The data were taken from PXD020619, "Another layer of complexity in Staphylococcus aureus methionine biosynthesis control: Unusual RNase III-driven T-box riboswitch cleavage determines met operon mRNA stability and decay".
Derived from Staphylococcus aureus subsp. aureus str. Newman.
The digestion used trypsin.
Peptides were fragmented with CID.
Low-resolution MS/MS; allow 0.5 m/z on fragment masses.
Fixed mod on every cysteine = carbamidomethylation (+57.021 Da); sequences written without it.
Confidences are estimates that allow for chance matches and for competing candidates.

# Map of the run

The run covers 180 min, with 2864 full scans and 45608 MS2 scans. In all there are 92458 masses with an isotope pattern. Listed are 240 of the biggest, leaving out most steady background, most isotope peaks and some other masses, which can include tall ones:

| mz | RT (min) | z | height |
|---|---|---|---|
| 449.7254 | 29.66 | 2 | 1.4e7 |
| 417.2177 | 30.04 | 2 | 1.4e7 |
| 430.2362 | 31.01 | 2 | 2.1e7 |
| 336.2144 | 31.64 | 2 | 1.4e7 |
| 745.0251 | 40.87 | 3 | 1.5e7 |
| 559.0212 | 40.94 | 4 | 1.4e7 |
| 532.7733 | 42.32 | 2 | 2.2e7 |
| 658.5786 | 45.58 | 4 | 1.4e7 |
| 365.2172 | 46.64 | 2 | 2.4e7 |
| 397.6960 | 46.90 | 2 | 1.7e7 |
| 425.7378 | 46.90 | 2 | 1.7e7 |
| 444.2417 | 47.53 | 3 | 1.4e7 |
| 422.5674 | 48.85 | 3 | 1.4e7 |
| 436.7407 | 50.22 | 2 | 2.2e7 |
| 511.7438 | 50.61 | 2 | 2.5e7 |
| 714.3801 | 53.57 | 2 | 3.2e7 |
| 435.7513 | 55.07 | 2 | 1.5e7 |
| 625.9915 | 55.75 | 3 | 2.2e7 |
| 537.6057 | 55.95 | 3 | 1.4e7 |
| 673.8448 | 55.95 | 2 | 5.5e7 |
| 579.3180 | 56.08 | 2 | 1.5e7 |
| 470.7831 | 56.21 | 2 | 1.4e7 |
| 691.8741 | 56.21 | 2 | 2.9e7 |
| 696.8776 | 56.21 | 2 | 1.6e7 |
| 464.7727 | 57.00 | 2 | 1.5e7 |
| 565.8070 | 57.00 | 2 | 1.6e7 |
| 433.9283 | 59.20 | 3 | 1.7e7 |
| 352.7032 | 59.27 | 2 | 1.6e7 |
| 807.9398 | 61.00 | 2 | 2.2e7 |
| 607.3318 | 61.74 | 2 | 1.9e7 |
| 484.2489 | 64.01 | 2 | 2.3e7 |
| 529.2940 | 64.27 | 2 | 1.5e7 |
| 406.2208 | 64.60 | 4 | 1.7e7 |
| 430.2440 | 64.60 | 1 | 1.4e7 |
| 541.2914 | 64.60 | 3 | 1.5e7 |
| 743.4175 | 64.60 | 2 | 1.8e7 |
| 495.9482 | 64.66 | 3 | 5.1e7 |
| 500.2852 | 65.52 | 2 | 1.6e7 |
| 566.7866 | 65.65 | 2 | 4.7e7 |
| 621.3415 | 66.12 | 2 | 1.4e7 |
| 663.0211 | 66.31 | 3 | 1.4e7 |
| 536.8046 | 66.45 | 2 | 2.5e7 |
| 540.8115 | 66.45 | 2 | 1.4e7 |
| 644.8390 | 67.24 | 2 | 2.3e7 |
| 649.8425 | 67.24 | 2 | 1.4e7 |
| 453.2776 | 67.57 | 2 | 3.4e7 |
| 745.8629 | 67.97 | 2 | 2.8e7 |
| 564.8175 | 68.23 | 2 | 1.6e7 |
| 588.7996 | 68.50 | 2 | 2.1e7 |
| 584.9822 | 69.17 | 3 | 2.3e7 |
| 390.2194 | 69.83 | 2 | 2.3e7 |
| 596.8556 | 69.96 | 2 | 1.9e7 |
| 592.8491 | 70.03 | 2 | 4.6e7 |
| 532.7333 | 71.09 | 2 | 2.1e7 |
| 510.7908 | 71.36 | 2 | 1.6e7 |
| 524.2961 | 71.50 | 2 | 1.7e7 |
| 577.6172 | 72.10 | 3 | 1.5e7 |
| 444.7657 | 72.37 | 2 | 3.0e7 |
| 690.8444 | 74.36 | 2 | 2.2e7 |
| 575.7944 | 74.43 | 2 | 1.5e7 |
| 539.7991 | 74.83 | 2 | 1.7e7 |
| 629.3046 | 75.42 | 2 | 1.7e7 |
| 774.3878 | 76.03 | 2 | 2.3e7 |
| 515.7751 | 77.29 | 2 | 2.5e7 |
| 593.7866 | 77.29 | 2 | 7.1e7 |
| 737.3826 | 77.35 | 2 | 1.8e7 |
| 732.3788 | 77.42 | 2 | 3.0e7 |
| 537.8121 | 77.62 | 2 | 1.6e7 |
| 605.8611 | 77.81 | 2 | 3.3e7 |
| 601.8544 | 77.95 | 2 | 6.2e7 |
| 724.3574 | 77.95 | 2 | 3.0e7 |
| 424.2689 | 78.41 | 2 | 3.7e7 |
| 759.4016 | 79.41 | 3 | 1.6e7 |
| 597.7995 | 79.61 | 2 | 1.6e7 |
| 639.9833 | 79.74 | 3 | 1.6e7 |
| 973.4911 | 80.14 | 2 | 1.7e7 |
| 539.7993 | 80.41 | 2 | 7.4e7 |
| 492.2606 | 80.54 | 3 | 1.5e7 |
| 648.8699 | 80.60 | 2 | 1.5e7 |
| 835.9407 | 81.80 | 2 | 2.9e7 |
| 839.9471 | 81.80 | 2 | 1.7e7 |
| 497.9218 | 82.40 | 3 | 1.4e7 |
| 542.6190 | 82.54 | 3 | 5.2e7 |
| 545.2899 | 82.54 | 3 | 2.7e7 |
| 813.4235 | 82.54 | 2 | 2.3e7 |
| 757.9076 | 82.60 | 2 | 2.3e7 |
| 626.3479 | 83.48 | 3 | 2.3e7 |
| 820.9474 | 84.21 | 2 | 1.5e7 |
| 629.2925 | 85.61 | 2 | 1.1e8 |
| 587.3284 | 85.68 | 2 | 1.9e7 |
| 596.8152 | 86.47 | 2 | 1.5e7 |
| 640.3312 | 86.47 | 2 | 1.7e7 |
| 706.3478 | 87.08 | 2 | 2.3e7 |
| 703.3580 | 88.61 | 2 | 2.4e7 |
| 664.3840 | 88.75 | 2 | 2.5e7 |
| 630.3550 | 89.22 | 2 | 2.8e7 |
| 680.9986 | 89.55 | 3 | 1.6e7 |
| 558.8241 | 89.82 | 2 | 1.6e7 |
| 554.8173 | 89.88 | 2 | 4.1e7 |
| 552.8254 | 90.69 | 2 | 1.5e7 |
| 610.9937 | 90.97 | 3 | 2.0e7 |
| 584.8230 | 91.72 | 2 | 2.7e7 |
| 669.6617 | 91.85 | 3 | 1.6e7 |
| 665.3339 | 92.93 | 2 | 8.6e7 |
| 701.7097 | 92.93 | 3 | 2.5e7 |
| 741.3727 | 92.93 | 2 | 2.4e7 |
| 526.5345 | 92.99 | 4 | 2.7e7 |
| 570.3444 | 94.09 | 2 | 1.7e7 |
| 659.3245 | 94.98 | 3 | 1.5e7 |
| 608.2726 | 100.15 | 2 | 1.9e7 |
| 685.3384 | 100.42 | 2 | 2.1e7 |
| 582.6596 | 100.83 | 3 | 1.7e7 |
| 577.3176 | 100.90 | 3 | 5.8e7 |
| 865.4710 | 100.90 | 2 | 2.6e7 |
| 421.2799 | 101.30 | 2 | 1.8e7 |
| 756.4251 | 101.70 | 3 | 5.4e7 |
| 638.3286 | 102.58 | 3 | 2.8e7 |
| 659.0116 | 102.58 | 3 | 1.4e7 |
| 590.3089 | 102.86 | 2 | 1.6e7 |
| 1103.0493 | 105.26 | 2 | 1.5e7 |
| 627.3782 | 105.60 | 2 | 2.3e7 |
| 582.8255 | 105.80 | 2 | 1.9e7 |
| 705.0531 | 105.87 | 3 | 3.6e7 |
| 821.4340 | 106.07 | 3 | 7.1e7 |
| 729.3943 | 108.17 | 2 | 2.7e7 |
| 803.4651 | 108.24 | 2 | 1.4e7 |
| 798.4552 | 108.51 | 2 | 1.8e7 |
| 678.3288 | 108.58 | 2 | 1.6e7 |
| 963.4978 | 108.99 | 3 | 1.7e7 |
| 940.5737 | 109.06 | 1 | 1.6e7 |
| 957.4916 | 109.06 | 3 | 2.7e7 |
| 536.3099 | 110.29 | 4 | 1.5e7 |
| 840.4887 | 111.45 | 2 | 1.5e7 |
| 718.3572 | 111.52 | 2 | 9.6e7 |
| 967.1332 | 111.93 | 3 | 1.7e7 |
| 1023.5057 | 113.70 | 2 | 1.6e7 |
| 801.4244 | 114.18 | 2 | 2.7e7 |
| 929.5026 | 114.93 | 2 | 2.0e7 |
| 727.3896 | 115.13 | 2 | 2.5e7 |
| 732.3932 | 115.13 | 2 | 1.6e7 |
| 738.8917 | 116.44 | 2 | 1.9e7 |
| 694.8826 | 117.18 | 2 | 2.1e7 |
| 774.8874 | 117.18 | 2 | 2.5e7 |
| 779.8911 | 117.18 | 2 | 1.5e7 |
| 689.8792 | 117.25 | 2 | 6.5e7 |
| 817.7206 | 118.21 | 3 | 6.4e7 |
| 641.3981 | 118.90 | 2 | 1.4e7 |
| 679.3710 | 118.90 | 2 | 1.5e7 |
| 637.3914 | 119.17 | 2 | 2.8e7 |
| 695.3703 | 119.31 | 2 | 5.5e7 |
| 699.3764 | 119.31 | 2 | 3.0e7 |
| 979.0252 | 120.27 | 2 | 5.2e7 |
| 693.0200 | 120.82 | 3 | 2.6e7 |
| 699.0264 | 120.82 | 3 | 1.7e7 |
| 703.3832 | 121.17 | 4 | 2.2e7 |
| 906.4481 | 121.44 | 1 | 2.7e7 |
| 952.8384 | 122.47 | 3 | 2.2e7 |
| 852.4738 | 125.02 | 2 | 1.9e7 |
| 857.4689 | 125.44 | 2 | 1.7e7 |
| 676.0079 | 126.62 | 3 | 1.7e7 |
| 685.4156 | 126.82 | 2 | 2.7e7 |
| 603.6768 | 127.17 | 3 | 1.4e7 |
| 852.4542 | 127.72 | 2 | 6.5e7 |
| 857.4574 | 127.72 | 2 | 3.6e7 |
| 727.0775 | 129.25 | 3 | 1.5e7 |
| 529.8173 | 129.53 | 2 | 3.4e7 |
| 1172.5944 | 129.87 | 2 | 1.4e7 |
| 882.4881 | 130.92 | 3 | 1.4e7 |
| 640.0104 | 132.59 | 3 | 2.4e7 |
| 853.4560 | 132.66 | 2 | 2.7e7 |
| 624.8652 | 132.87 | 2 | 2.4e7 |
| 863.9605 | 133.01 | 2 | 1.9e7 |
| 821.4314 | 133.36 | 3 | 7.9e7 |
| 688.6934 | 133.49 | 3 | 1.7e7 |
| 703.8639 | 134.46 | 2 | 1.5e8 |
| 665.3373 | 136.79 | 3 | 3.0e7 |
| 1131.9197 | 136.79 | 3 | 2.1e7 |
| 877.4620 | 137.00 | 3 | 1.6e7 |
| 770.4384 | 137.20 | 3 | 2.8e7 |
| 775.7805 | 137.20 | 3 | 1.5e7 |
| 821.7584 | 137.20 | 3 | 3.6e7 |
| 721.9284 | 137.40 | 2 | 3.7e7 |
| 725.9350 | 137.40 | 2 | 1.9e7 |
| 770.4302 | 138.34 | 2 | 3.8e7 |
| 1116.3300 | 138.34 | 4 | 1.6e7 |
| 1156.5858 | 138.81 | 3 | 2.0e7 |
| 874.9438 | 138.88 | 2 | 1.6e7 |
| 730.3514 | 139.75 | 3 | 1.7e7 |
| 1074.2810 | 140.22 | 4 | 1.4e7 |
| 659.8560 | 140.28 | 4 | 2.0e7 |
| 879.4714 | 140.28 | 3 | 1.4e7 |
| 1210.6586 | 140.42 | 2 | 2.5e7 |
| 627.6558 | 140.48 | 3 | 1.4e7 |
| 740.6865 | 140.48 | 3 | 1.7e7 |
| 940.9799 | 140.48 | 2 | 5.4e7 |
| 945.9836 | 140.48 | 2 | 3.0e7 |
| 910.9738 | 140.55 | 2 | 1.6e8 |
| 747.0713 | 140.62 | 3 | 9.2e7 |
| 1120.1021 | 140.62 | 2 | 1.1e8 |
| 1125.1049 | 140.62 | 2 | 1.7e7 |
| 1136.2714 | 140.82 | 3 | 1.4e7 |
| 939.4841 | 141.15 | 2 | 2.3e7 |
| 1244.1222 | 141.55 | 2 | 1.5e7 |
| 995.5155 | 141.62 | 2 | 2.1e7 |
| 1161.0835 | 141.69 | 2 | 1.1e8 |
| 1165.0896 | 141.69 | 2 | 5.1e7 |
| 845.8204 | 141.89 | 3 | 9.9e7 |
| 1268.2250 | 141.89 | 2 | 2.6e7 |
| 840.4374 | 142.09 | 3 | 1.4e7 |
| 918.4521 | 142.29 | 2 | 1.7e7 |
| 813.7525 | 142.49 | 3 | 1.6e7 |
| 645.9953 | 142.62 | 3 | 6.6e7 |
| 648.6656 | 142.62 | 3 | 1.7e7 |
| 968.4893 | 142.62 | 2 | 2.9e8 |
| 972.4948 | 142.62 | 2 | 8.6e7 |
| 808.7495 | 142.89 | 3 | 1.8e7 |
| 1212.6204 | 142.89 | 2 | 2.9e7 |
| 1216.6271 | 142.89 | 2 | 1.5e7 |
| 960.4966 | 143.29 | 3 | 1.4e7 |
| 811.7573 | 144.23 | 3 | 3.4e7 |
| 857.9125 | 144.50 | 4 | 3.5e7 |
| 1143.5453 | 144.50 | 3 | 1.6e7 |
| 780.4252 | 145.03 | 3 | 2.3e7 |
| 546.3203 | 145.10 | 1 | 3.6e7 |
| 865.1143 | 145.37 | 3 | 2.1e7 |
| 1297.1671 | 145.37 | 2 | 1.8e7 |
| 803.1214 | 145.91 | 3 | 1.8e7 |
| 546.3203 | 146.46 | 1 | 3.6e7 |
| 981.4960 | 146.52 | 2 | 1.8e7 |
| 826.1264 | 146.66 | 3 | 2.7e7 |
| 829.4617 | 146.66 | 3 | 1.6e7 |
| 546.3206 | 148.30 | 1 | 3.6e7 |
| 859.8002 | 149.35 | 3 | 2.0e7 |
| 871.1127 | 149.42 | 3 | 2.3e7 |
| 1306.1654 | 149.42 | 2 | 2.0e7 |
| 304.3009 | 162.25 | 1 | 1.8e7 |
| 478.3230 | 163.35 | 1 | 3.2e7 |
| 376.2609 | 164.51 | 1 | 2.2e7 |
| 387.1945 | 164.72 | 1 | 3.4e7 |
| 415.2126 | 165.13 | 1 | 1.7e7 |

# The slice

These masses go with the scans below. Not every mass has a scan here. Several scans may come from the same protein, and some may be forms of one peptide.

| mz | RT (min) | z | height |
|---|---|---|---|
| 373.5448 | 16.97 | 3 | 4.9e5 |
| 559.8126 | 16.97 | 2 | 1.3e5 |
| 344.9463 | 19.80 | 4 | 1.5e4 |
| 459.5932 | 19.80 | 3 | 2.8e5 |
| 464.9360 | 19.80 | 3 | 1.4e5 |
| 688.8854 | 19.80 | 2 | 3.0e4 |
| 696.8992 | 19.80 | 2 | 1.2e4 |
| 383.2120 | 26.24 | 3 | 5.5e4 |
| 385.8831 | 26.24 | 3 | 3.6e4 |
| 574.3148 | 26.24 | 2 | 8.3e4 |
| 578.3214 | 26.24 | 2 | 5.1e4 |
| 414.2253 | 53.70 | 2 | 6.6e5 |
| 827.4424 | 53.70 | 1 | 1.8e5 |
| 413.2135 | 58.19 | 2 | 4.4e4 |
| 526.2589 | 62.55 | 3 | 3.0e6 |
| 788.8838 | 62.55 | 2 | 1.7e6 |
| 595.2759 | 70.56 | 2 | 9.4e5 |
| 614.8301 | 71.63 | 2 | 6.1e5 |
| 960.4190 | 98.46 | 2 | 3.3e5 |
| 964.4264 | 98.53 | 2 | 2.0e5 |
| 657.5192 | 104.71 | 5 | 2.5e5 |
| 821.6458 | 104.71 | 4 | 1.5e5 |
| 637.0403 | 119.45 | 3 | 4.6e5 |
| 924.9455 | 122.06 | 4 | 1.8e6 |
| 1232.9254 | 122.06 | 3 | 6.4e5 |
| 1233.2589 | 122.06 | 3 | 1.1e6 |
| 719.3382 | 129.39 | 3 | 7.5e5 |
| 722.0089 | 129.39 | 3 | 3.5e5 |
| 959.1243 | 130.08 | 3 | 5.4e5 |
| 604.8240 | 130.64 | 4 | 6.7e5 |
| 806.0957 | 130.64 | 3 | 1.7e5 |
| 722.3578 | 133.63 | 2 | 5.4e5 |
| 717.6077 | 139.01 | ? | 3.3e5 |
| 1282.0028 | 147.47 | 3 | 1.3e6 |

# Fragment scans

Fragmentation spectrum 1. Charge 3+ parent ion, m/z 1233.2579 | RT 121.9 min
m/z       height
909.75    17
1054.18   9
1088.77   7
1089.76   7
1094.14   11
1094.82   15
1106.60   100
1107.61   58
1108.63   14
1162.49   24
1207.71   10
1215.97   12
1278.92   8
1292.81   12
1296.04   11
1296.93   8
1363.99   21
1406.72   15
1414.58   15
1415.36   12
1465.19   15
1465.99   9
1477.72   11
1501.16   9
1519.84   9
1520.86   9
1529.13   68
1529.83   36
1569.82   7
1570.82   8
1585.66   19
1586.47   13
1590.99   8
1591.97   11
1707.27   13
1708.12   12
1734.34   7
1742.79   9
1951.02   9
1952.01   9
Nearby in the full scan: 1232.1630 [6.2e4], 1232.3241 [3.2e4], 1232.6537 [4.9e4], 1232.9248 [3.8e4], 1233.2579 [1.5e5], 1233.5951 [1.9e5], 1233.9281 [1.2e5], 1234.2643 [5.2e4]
Peak annotations: {"1106.60": "y9", "1292.81": "y11", "1570.82": "y13", "1414.58": "y25++", "1465.19": "y26++", "1501.16": "y27++", "1529.13": "y28++", "1585.66": "y29++", "1707.27": "y31++", "1742.79": "y32++", "1162.49": "y32+++", "1207.71": "b12", "1477.72": "b15", "1590.99": "b16", "1088.77": "y9-H2O", "1089.76": "y9-NH3", "1107.61": "y9 iso1"}
ID: NVADQIGATTHVGNVLSSDTFYN[Deamidated]ADPTFNDAWKK
Confidence: 0.35
Could also be: NVADQIGATTHVGN[Deamidated]VLSSDTFYNADPTFNDAWKK [0.25]; NVADQIGATTHVGNVLSSDTFYNADPTFNDAWKK via the M+1 peak [0.10]

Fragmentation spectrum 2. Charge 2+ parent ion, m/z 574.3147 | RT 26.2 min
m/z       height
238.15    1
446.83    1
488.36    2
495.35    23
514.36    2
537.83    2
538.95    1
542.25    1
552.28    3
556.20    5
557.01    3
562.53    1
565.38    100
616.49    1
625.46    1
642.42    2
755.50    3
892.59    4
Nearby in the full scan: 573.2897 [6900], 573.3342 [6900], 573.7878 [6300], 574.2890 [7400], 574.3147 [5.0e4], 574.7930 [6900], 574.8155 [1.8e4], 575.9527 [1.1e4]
Peak annotations: {"514.36": "y5", "642.42": "y6", "755.50": "y7", "892.59": "y8", "495.35": "y9++", "238.15": "b3-H2O", "488.36": "b5-H2O", "565.38": "prec-H2O++"}
ID: GTPHIQPNGVK
Confidence: 0.99
Could also be: none

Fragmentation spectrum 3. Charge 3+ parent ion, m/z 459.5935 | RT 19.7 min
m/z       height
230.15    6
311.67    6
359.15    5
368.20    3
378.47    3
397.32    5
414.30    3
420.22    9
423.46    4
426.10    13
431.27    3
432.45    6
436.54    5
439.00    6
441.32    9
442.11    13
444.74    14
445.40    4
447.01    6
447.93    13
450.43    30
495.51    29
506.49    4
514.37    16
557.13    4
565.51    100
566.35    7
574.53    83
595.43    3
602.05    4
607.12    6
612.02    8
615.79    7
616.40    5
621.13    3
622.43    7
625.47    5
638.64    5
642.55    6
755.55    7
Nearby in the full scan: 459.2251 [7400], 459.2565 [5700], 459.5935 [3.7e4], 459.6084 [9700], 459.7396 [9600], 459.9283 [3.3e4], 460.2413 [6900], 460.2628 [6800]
Relative to scan 2, the neutral mass is about 229.14 Da heavier. The peaks in common include scan 2's y5, y6, y7 and y9++.
Peak annotations: {"514.37": "y5", "642.55": "y6", "755.55": "y7", "378.47": "y7++", "447.01": "y8++", "495.51": "y9++", "574.53": "y11++", "638.64": "y12++", "426.10": "y12+++", "230.15": "b2", "622.43": "b6", "432.45": "b8++", "565.51": "y11-H2O++"}
ID: TKGTPHIQPNGVK
Confidence: 0.99
Could also be: none

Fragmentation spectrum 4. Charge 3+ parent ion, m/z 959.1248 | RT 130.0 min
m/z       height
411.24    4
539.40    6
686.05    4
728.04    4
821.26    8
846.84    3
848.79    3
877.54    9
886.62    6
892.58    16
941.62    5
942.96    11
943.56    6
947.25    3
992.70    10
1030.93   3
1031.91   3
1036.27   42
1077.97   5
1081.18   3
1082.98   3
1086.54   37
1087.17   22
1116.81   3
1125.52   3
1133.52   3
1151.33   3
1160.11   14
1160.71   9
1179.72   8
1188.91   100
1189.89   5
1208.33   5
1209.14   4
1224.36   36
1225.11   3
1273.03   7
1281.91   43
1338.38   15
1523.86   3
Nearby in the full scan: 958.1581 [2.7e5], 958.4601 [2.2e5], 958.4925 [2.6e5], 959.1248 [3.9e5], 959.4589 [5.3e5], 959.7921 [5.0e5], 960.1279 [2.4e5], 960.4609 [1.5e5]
Peak annotations: {"728.04": "y13++", "821.26": "y15++", "877.54": "y16++", "942.96": "y17++", "992.70": "y18++", "1036.27": "y19++", "1086.54": "y20++", "1160.11": "y21++", "1188.91": "y22++", "1224.36": "y23++", "1281.91": "y24++", "1338.38": "y25++", "1125.52": "y10-H2O", "1179.72": "y22-H2O++", "892.58": "b9 or y25+++"}
ID: EAIDAGFTSVMIDASHSPFEENVATTK[Label:13C(6)15N(2)]
Confidence: 0.90
Could also be: none

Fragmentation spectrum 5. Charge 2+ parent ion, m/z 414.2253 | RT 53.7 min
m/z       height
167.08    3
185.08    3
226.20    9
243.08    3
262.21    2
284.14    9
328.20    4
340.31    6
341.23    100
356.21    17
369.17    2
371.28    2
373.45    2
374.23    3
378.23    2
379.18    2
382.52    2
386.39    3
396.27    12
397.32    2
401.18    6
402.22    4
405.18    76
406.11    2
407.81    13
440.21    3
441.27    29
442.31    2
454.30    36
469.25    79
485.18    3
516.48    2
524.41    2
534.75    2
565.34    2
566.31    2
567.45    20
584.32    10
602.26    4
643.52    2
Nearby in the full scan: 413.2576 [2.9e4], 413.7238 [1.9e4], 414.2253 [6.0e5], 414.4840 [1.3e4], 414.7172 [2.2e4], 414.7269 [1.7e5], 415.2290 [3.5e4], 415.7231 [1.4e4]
Peak annotations: {"226.20": "y2", "341.23": "y3", "454.30": "y4", "567.45": "y5", "284.14": "y5++", "374.23": "b3", "602.26": "b5", "243.08": "b2-H2O", "356.21": "b3-H2O", "469.25": "b4-H2O", "584.32": "b5-H2O", "405.18": "prec-H2O++"}
ID: EMLIDAK[Label:13C(6)15N(2)]
Confidence: 0.98
Could also be: none

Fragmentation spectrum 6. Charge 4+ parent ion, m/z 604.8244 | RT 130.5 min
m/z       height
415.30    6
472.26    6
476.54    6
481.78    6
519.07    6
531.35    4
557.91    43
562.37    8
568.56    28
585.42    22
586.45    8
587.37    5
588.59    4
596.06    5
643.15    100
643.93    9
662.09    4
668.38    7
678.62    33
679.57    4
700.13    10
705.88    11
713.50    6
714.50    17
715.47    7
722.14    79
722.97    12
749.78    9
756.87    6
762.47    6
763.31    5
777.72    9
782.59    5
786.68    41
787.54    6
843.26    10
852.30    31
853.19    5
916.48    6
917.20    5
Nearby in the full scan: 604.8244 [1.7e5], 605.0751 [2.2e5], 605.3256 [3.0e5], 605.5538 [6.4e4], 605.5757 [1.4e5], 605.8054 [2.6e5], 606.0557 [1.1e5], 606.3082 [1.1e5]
Peak annotations: {"643.15": "y12++", "678.62": "y13++", "722.14": "y14++", "786.68": "y15++", "852.30": "y16++", "568.56": "y16+++", "916.48": "y17++", "705.88": "y20+++", "415.30": "b4", "472.26": "b5", "585.42": "b6", "714.50": "b7", "777.72": "y15-H2O++", "843.26": "y16-H2O++", "557.91": "b11-H2O++ or y10++", "586.45": "b6 iso1", "715.47": "b7 iso1"}
ID: MGILGIEMESAGLYLNAIHAGKK
Confidence: 0.99
Could also be: none

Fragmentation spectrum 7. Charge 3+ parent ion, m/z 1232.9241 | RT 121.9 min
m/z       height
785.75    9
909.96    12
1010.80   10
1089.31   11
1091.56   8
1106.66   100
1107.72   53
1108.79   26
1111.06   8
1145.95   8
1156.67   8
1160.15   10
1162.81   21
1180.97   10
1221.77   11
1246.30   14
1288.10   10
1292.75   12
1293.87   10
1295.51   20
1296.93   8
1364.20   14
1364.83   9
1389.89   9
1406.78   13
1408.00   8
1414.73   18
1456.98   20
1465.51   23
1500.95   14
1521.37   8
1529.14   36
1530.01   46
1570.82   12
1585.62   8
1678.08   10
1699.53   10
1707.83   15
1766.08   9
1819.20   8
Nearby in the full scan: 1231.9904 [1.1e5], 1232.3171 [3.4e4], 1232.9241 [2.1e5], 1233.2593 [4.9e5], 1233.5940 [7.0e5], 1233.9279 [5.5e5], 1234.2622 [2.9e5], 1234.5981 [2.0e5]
Peak annotations: {"1106.66": "y9", "1221.77": "y10", "1292.75": "y11", "1406.78": "y12", "785.75": "y13++", "1010.80": "y17++", "1160.15": "y20++", "1295.51": "y23++", "1529.14": "y28++", "1585.62": "y29++", "1678.08": "b17", "1091.56": "b11-NH3", "1107.72": "y9 iso1", "1293.87": "y11 iso1"}
ID: NVADQIGATTHVGNVLSSDTFYNADPTFNDAWKK
Confidence: 0.90
Could also be: none

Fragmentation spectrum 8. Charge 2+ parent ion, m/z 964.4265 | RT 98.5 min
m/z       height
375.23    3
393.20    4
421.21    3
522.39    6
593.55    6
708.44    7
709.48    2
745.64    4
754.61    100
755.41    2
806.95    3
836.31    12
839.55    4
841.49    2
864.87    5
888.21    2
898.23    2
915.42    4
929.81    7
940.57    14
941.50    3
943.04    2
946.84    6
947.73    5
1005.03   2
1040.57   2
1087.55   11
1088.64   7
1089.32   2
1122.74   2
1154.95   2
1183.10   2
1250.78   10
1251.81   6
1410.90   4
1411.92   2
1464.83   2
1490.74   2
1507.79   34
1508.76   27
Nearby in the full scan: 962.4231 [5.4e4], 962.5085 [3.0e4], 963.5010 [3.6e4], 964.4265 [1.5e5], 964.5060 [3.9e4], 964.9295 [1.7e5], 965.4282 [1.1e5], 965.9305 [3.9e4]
Peak annotations: {"522.39": "y5", "593.55": "y6", "708.44": "y7", "839.55": "y8", "940.57": "y9", "1087.55": "y10", "1250.78": "y11", "1507.79": "y13", "754.61": "y13++", "836.31": "y14++", "421.21": "b4", "841.49": "b7", "1490.74": "y13-NH3", "393.20": "a4", "709.48": "y7 iso1", "941.50": "y9 iso1", "1088.64": "y10 iso1", "1251.81": "y11 iso1", "1508.76": "y13 iso1"}
ID: EAGYPCYFTMDAGPNVK[Label:13C(6)15N(2)]
Confidence: 0.99
Could also be: none

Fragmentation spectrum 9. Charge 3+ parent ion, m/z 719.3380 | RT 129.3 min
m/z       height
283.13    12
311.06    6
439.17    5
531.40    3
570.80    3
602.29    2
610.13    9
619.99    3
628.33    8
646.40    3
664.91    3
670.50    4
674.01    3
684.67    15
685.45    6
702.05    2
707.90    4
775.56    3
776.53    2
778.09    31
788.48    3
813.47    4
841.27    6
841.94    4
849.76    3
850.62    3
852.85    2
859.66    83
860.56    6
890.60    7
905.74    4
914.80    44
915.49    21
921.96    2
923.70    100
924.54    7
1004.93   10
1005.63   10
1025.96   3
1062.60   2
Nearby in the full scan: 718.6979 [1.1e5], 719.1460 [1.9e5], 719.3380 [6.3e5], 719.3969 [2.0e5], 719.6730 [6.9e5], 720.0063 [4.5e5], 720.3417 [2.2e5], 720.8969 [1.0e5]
Peak annotations: {"531.40": "y5", "646.40": "y6", "775.56": "y7", "890.60": "y8", "570.80": "y10++", "684.67": "y12++", "778.09": "y13++", "859.66": "y14++", "923.70": "y15++", "1004.93": "y16++", "311.06": "b2", "439.17": "b3", "602.29": "b4", "788.48": "b5", "813.47": "b12++", "905.74": "b14++", "1005.63": "b16++", "610.13": "y15-H2O+++", "283.13": "a2"}
ID: FYQYWLDHIDEDLAEAK
Confidence: 0.99
Could also be: none

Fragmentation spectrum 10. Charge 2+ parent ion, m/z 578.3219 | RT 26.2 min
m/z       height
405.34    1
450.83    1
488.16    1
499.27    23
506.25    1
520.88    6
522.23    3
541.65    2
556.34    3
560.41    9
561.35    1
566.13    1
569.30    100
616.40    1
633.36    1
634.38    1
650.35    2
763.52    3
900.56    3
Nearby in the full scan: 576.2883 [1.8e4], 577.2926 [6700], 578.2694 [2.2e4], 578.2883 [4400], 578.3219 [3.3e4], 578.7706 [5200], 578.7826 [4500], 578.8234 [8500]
Against scan 2, this peptide measures about 8.01 Da heavier. Moved by the same mass, divided by the ion's charge: scan 2's y5 to 522.23, y6 to 650.35, y7 to 763.52, y8 to 900.56, y9++ to 499.27.
Peak annotations: {"522.23": "y5", "650.35": "y6", "763.52": "y7", "900.56": "y8", "499.27": "y9++", "506.25": "b5", "569.30": "prec-H2O++"}
ID: GTPHIQPNGVK[Label:13C(6)15N(2)]
Confidence: 0.99
Could also be: none

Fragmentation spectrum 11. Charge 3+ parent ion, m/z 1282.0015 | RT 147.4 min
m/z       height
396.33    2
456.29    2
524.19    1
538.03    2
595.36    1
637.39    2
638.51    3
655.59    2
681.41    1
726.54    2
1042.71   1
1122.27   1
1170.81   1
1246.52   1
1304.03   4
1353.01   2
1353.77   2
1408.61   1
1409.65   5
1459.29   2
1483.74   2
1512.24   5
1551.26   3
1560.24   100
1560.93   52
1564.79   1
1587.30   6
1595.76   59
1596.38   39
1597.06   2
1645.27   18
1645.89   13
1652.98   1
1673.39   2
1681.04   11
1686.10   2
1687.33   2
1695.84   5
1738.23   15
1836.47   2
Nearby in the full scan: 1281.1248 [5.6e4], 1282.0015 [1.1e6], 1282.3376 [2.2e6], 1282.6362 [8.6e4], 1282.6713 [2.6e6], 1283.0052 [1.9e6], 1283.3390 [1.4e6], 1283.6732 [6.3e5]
Peak annotations: {"456.29": "y4", "1042.71": "y9", "1409.65": "y25++", "1560.24": "y28++", "1595.76": "y29++", "1645.27": "y30++", "726.54": "b8", "637.39": "b7-H2O", "638.51": "b7-NH3", "1645.89": "a17"}
ID: GITVNAVAPGFIVSDMTDALSDELKEQMLTQIPLAR
Confidence: 0.90
Could also be: none

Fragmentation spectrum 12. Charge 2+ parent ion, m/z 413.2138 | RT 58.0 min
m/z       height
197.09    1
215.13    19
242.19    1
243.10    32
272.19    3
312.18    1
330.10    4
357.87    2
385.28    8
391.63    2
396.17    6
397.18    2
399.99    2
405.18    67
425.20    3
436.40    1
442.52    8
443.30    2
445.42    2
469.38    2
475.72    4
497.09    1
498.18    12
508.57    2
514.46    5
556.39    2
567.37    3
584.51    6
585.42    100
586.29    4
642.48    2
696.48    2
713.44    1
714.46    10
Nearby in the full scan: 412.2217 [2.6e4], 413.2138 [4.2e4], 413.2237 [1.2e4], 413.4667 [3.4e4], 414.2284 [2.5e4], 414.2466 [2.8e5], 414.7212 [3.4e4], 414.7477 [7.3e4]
Peak annotations: {"498.18": "y4", "215.13": "b2", "442.52": "b4", "556.39": "b5", "425.20": "b4-NH3", "405.18": "prec-NH3++"}
ID: DVLNNDK[Label:13C(6)15N(2)]
Confidence: 0.95
Could also be: none

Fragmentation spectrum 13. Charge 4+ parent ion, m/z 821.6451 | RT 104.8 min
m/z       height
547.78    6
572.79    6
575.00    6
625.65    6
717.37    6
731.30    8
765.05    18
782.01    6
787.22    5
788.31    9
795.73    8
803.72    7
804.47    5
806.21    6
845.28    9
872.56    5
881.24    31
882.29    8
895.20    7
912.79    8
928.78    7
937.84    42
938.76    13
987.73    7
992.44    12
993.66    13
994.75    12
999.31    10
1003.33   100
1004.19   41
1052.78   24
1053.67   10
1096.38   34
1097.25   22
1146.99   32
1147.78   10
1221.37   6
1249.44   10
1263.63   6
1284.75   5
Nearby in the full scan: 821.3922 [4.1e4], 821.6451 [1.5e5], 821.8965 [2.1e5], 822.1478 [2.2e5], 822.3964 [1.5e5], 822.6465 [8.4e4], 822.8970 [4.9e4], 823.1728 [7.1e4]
Peak annotations: {"1263.63": "y11", "881.24": "y16++", "937.84": "y17++", "1003.33": "y18++", "1052.78": "y19++", "1096.38": "y20++", "1146.99": "y21++", "765.05": "y21+++", "999.31": "y28+++", "717.37": "b6", "788.31": "b7", "845.28": "b8", "992.44": "b9", "912.79": "b25+++"}
ID: CKEAIDAGFTSVMIDASHSPFEENVATTKK
Confidence: 0.90
Could also be: none

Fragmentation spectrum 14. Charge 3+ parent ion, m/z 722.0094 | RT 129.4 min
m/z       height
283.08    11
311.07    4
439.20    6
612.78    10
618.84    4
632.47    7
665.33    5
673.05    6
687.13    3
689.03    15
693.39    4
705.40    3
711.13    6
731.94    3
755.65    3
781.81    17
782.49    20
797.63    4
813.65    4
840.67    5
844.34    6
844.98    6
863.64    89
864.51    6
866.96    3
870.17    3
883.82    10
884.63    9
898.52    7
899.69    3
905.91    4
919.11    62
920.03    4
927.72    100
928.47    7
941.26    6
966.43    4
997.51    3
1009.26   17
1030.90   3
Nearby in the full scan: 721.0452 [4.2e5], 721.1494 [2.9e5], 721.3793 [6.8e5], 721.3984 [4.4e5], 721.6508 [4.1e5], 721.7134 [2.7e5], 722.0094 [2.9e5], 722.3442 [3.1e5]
Against scan 9, this peptide measures about 8.01 Da heavier. Recurring here: scan 9's b2, b3 and b12++. Shifted by that mass, divided by the ion's charge: that scan's y8 to 898.52, y12++ to 689.03, y13++ to 781.81, y14++ to 863.64, y15++ to 927.72.
Peak annotations: {"898.52": "y8", "632.47": "y11++", "689.03": "y12++", "781.81": "y13++", "863.64": "y14++", "927.72": "y15++", "1009.26": "y16++", "311.07": "b2", "439.20": "b3", "813.65": "b12++", "870.17": "b13++", "612.78": "y15-H2O+++", "283.08": "a2", "899.69": "y8 iso1"}
ID: FYQYWLDHIDEDLAEAK[Label:13C(6)15N(2)]
Confidence: 0.99
Could also be: none

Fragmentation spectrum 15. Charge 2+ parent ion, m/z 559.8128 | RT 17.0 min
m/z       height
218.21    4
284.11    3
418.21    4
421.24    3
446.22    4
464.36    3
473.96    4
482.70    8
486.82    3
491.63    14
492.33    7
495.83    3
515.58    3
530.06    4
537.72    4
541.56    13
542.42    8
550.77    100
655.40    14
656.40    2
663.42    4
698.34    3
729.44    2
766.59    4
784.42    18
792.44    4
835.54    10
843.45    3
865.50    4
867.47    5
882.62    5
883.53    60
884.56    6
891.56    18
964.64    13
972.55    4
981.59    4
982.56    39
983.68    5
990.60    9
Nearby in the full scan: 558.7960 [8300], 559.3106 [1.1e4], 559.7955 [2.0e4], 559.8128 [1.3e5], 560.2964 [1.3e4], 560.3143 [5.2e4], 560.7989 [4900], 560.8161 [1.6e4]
Peak annotations: {"284.11": "y2", "421.24": "y3", "492.33": "y4", "655.40": "y5", "784.42": "y6", "883.53": "y7", "982.56": "y8", "491.63": "y8++", "464.36": "b4", "698.34": "b6", "835.54": "b7", "964.64": "b8", "865.50": "y7-H2O", "218.21": "b2-H2O", "550.77": "prec-H2O++", "656.40": "y5 iso1", "884.56": "y7 iso1", "983.68": "y8 iso1"}
ID: K[Label:13C(6)15N(2)]VVEYAHEK[Label:13C(6)15N(2)]
Confidence: 0.99
Could also be: none

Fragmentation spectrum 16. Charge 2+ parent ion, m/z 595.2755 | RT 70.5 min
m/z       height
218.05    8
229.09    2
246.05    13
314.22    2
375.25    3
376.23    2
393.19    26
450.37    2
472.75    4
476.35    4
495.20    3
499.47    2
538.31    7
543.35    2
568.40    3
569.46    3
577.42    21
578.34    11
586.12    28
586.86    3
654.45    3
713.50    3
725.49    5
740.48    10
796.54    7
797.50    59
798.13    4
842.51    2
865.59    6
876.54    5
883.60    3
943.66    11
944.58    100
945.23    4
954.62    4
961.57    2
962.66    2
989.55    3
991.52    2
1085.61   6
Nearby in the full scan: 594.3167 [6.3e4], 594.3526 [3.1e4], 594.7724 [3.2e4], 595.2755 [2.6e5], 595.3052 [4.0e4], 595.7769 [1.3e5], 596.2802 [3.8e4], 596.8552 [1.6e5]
Peak annotations: {"476.35": "y4", "577.42": "y5", "740.48": "y6", "797.50": "y7", "944.58": "y8", "472.75": "y8++", "538.31": "y9++", "246.05": "b2", "393.19": "b3", "450.37": "b4", "229.09": "b2-NH3", "375.25": "b3-H2O", "376.23": "b3-NH3", "218.05": "a2", "586.12": "prec-H2O++", "578.34": "y5 iso1"}
ID: NMFGYTGTYK[Label:13C(6)15N(2)]
Confidence: 0.99
Could also be: none

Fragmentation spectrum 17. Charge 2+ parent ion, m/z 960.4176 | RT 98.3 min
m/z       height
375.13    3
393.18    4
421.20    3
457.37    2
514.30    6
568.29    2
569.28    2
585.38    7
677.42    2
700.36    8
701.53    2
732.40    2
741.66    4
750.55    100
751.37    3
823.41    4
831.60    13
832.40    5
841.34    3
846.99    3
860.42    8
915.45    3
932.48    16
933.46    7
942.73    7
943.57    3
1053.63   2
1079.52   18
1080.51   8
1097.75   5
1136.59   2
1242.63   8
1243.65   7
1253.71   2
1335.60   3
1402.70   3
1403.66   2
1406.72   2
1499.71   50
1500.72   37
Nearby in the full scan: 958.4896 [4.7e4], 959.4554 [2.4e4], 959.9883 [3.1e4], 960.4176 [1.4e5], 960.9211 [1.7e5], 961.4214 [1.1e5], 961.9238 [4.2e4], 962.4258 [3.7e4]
Against scan 8, this peptide measures about 8.02 Da lighter. Shared peaks include that scan's b4 and b7. Shifted by that mass: scan 8's y5 to 514.30, y6 to 585.38, y7 to 700.36, y8 to 831.60, y9 to 932.48.
Peak annotations: {"457.37": "y4", "514.30": "y5", "585.38": "y6", "700.36": "y7", "831.60": "y8", "932.48": "y9", "1079.52": "y10", "1242.63": "y11", "1402.70": "y12", "1499.71": "y13", "750.55": "y13++", "860.42": "y15++", "421.20": "b4", "841.34": "b7", "1335.60": "b11", "1406.72": "b12", "915.45": "y9-NH3", "823.41": "b7-H2O", "393.18": "a4", "701.53": "y7 iso1", "832.40": "y8 iso1", "933.46": "y9 iso1", "1080.51": "y10 iso1", "1243.65": "y11 iso1", "1403.66": "y12 iso1", "1500.72": "y13 iso1"}
ID: EAGYPCYFTMDAGPNVK
Confidence: 0.99
Could also be: none

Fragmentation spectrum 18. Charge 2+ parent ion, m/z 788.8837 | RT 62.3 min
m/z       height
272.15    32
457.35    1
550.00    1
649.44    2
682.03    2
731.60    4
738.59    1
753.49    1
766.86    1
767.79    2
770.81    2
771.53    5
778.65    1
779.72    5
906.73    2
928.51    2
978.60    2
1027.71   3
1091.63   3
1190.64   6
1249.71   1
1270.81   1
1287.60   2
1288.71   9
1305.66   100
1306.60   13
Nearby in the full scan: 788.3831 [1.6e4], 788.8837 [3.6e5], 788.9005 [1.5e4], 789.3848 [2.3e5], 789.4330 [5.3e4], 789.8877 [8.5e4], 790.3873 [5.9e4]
Peak annotations: {"272.15": "y2", "649.44": "y5", "682.03": "y11++", "731.60": "y12++", "928.51": "b8", "1027.71": "b9", "1190.64": "b10", "1305.66": "b11", "1287.60": "b11-H2O", "1288.71": "b11-NH3", "771.53": "a7", "1306.60": "b11 iso1"}
ID: DVLNNDKEVYDPR
Confidence: 0.99
Could also be: none

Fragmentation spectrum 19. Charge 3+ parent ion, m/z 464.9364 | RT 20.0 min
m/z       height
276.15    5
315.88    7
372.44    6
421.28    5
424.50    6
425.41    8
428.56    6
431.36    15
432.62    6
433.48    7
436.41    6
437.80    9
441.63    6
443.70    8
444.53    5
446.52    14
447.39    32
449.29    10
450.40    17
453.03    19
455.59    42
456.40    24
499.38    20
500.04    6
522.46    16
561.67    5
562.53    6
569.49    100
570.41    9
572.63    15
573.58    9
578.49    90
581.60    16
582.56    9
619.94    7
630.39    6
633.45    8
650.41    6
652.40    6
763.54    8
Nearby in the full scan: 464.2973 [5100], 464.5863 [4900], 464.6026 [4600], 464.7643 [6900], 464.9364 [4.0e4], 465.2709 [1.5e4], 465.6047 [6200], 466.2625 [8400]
Compared with scan 10, this peptide measures about 237.16 Da heavier. The peaks in common include scan 10's y5, y6, y7 and y9++.
Peak annotations: {"425.41": "y4", "522.46": "y5", "650.41": "y6", "763.54": "y7", "499.38": "y9++", "578.49": "y11++", "630.39": "b6", "315.88": "b6++", "372.44": "b7++", "436.41": "b8++", "619.94": "b12++", "569.49": "y11-H2O++"}
ID: TK[Label:13C(6)15N(2)]GTPHIQPNGVK[Label:13C(6)15N(2)]
Confidence: 0.99
Could also be: none

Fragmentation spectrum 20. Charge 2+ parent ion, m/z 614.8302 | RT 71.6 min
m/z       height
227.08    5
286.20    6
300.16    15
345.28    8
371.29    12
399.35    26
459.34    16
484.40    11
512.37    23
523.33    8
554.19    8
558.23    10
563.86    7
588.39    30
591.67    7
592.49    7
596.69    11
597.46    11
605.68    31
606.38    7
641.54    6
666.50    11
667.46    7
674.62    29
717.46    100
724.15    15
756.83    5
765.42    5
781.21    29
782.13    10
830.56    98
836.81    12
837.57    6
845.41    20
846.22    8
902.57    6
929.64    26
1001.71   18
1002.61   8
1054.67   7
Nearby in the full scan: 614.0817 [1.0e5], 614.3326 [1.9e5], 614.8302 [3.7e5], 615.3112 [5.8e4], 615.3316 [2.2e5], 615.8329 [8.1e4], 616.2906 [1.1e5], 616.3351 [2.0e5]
Peak annotations: {"345.28": "y3", "459.34": "y4", "588.39": "y5", "717.46": "y6", "830.56": "y7", "929.64": "y8", "300.16": "b3", "399.35": "b4", "512.37": "b5", "641.54": "b6", "1054.67": "b10", "371.29": "a4", "484.40": "a5", "605.68": "prec-H2O++"}
ID: LGEVIEENGLR
Confidence: 0.99
Could also be: none

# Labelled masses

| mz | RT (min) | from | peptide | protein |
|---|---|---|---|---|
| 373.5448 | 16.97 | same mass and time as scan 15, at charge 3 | K[Label:13C(6)15N(2)]VVEYAHEK[Label:13C(6)15N(2)] | fba |
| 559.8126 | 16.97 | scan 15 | K[Label:13C(6)15N(2)]VVEYAHEK[Label:13C(6)15N(2)] | fba |
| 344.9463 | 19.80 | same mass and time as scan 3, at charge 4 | TKGTPHIQPNGVK | deoD |
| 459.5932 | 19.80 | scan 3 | TKGTPHIQPNGVK | deoD |
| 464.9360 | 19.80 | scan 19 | TK[Label:13C(6)15N(2)]GTPHIQPNGVK[Label:13C(6)15N(2)] | deoD |
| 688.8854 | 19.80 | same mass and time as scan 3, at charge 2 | TKGTPHIQPNGVK | deoD |
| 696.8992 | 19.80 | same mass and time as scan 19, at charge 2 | TK[Label:13C(6)15N(2)]GTPHIQPNGVK[Label:13C(6)15N(2)] | deoD |
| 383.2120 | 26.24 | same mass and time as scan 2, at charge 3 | GTPHIQPNGVK | deoD |
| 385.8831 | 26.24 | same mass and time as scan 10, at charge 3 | GTPHIQPNGVK[Label:13C(6)15N(2)] | deoD |
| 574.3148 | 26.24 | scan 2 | GTPHIQPNGVK | deoD |
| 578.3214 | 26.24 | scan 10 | GTPHIQPNGVK[Label:13C(6)15N(2)] | deoD |
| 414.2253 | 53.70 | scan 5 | EMLIDAK[Label:13C(6)15N(2)] | fba |
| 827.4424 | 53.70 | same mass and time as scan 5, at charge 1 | EMLIDAK[Label:13C(6)15N(2)] | fba |
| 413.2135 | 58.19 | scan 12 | DVLNNDK[Label:13C(6)15N(2)] | fba |
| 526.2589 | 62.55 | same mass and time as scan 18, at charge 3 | DVLNNDKEVYDPR | fba |
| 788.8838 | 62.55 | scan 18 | DVLNNDKEVYDPR | fba |
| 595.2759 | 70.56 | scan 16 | NMFGYTGTYK[Label:13C(6)15N(2)] | deoD |
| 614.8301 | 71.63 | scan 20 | LGEVIEENGLR | mvaD |
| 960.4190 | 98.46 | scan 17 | EAGYPCYFTMDAGPNVK | mvaD |
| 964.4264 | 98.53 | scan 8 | EAGYPCYFTMDAGPNVK[Label:13C(6)15N(2)] | mvaD |
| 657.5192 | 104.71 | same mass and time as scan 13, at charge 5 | CKEAIDAGFTSVMIDASHSPFEENVATTKK | fba |
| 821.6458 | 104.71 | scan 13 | CKEAIDAGFTSVMIDASHSPFEENVATTKK | fba |
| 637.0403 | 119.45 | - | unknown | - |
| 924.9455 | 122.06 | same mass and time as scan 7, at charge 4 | NVADQIGATTHVGNVLSSDTFYNADPTFNDAWKK | deoD |
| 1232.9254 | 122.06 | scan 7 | NVADQIGATTHVGNVLSSDTFYNADPTFNDAWKK | deoD |
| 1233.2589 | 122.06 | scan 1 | NVADQIGATTHVGNVLSSDTFYN[Deamidated]ADPTFNDAWKK (only a guess) | deoD, if the peptide is right |
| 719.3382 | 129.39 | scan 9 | FYQYWLDHIDEDLAEAK | mvaD |
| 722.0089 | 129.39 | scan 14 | FYQYWLDHIDEDLAEAK[Label:13C(6)15N(2)] | mvaD |
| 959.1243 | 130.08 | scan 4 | EAIDAGFTSVMIDASHSPFEENVATTK[Label:13C(6)15N(2)] | fba |
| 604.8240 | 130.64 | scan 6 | MGILGIEMESAGLYLNAIHAGKK | deoD |
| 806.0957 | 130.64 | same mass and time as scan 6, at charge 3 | MGILGIEMESAGLYLNAIHAGKK | deoD |
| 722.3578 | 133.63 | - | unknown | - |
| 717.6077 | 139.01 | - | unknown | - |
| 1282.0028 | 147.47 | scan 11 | GITVNAVAPGFIVSDMTDALSDELKEQMLTQIPLAR | fabG |

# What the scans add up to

- Scans 2, 3, 6, 7, 10, 16 and 19: 5 peptides of Purine nucleoside phosphorylase DeoD-type (deoD, A0A0H3K9T7). These scans cover residues 2-14, 47-56 and 142-198 of its 236 residues. Scan 1 may belong here too.
- Scans 4, 5, 12, 13, 15 and 18: 6 peptides of Fructose-bisphosphate aldolase (fba, P67477). These scans cover residues 8-14, 93-130 and 246-258 of its 286 residues.
- Scans 8, 9, 14, 17 and 20: 3 peptides of diphosphomevalonate decarboxylase (mvaD, A0A0H3K6I2). These scans cover residues 205-221, 232-242 and 273-289 of its 327 residues.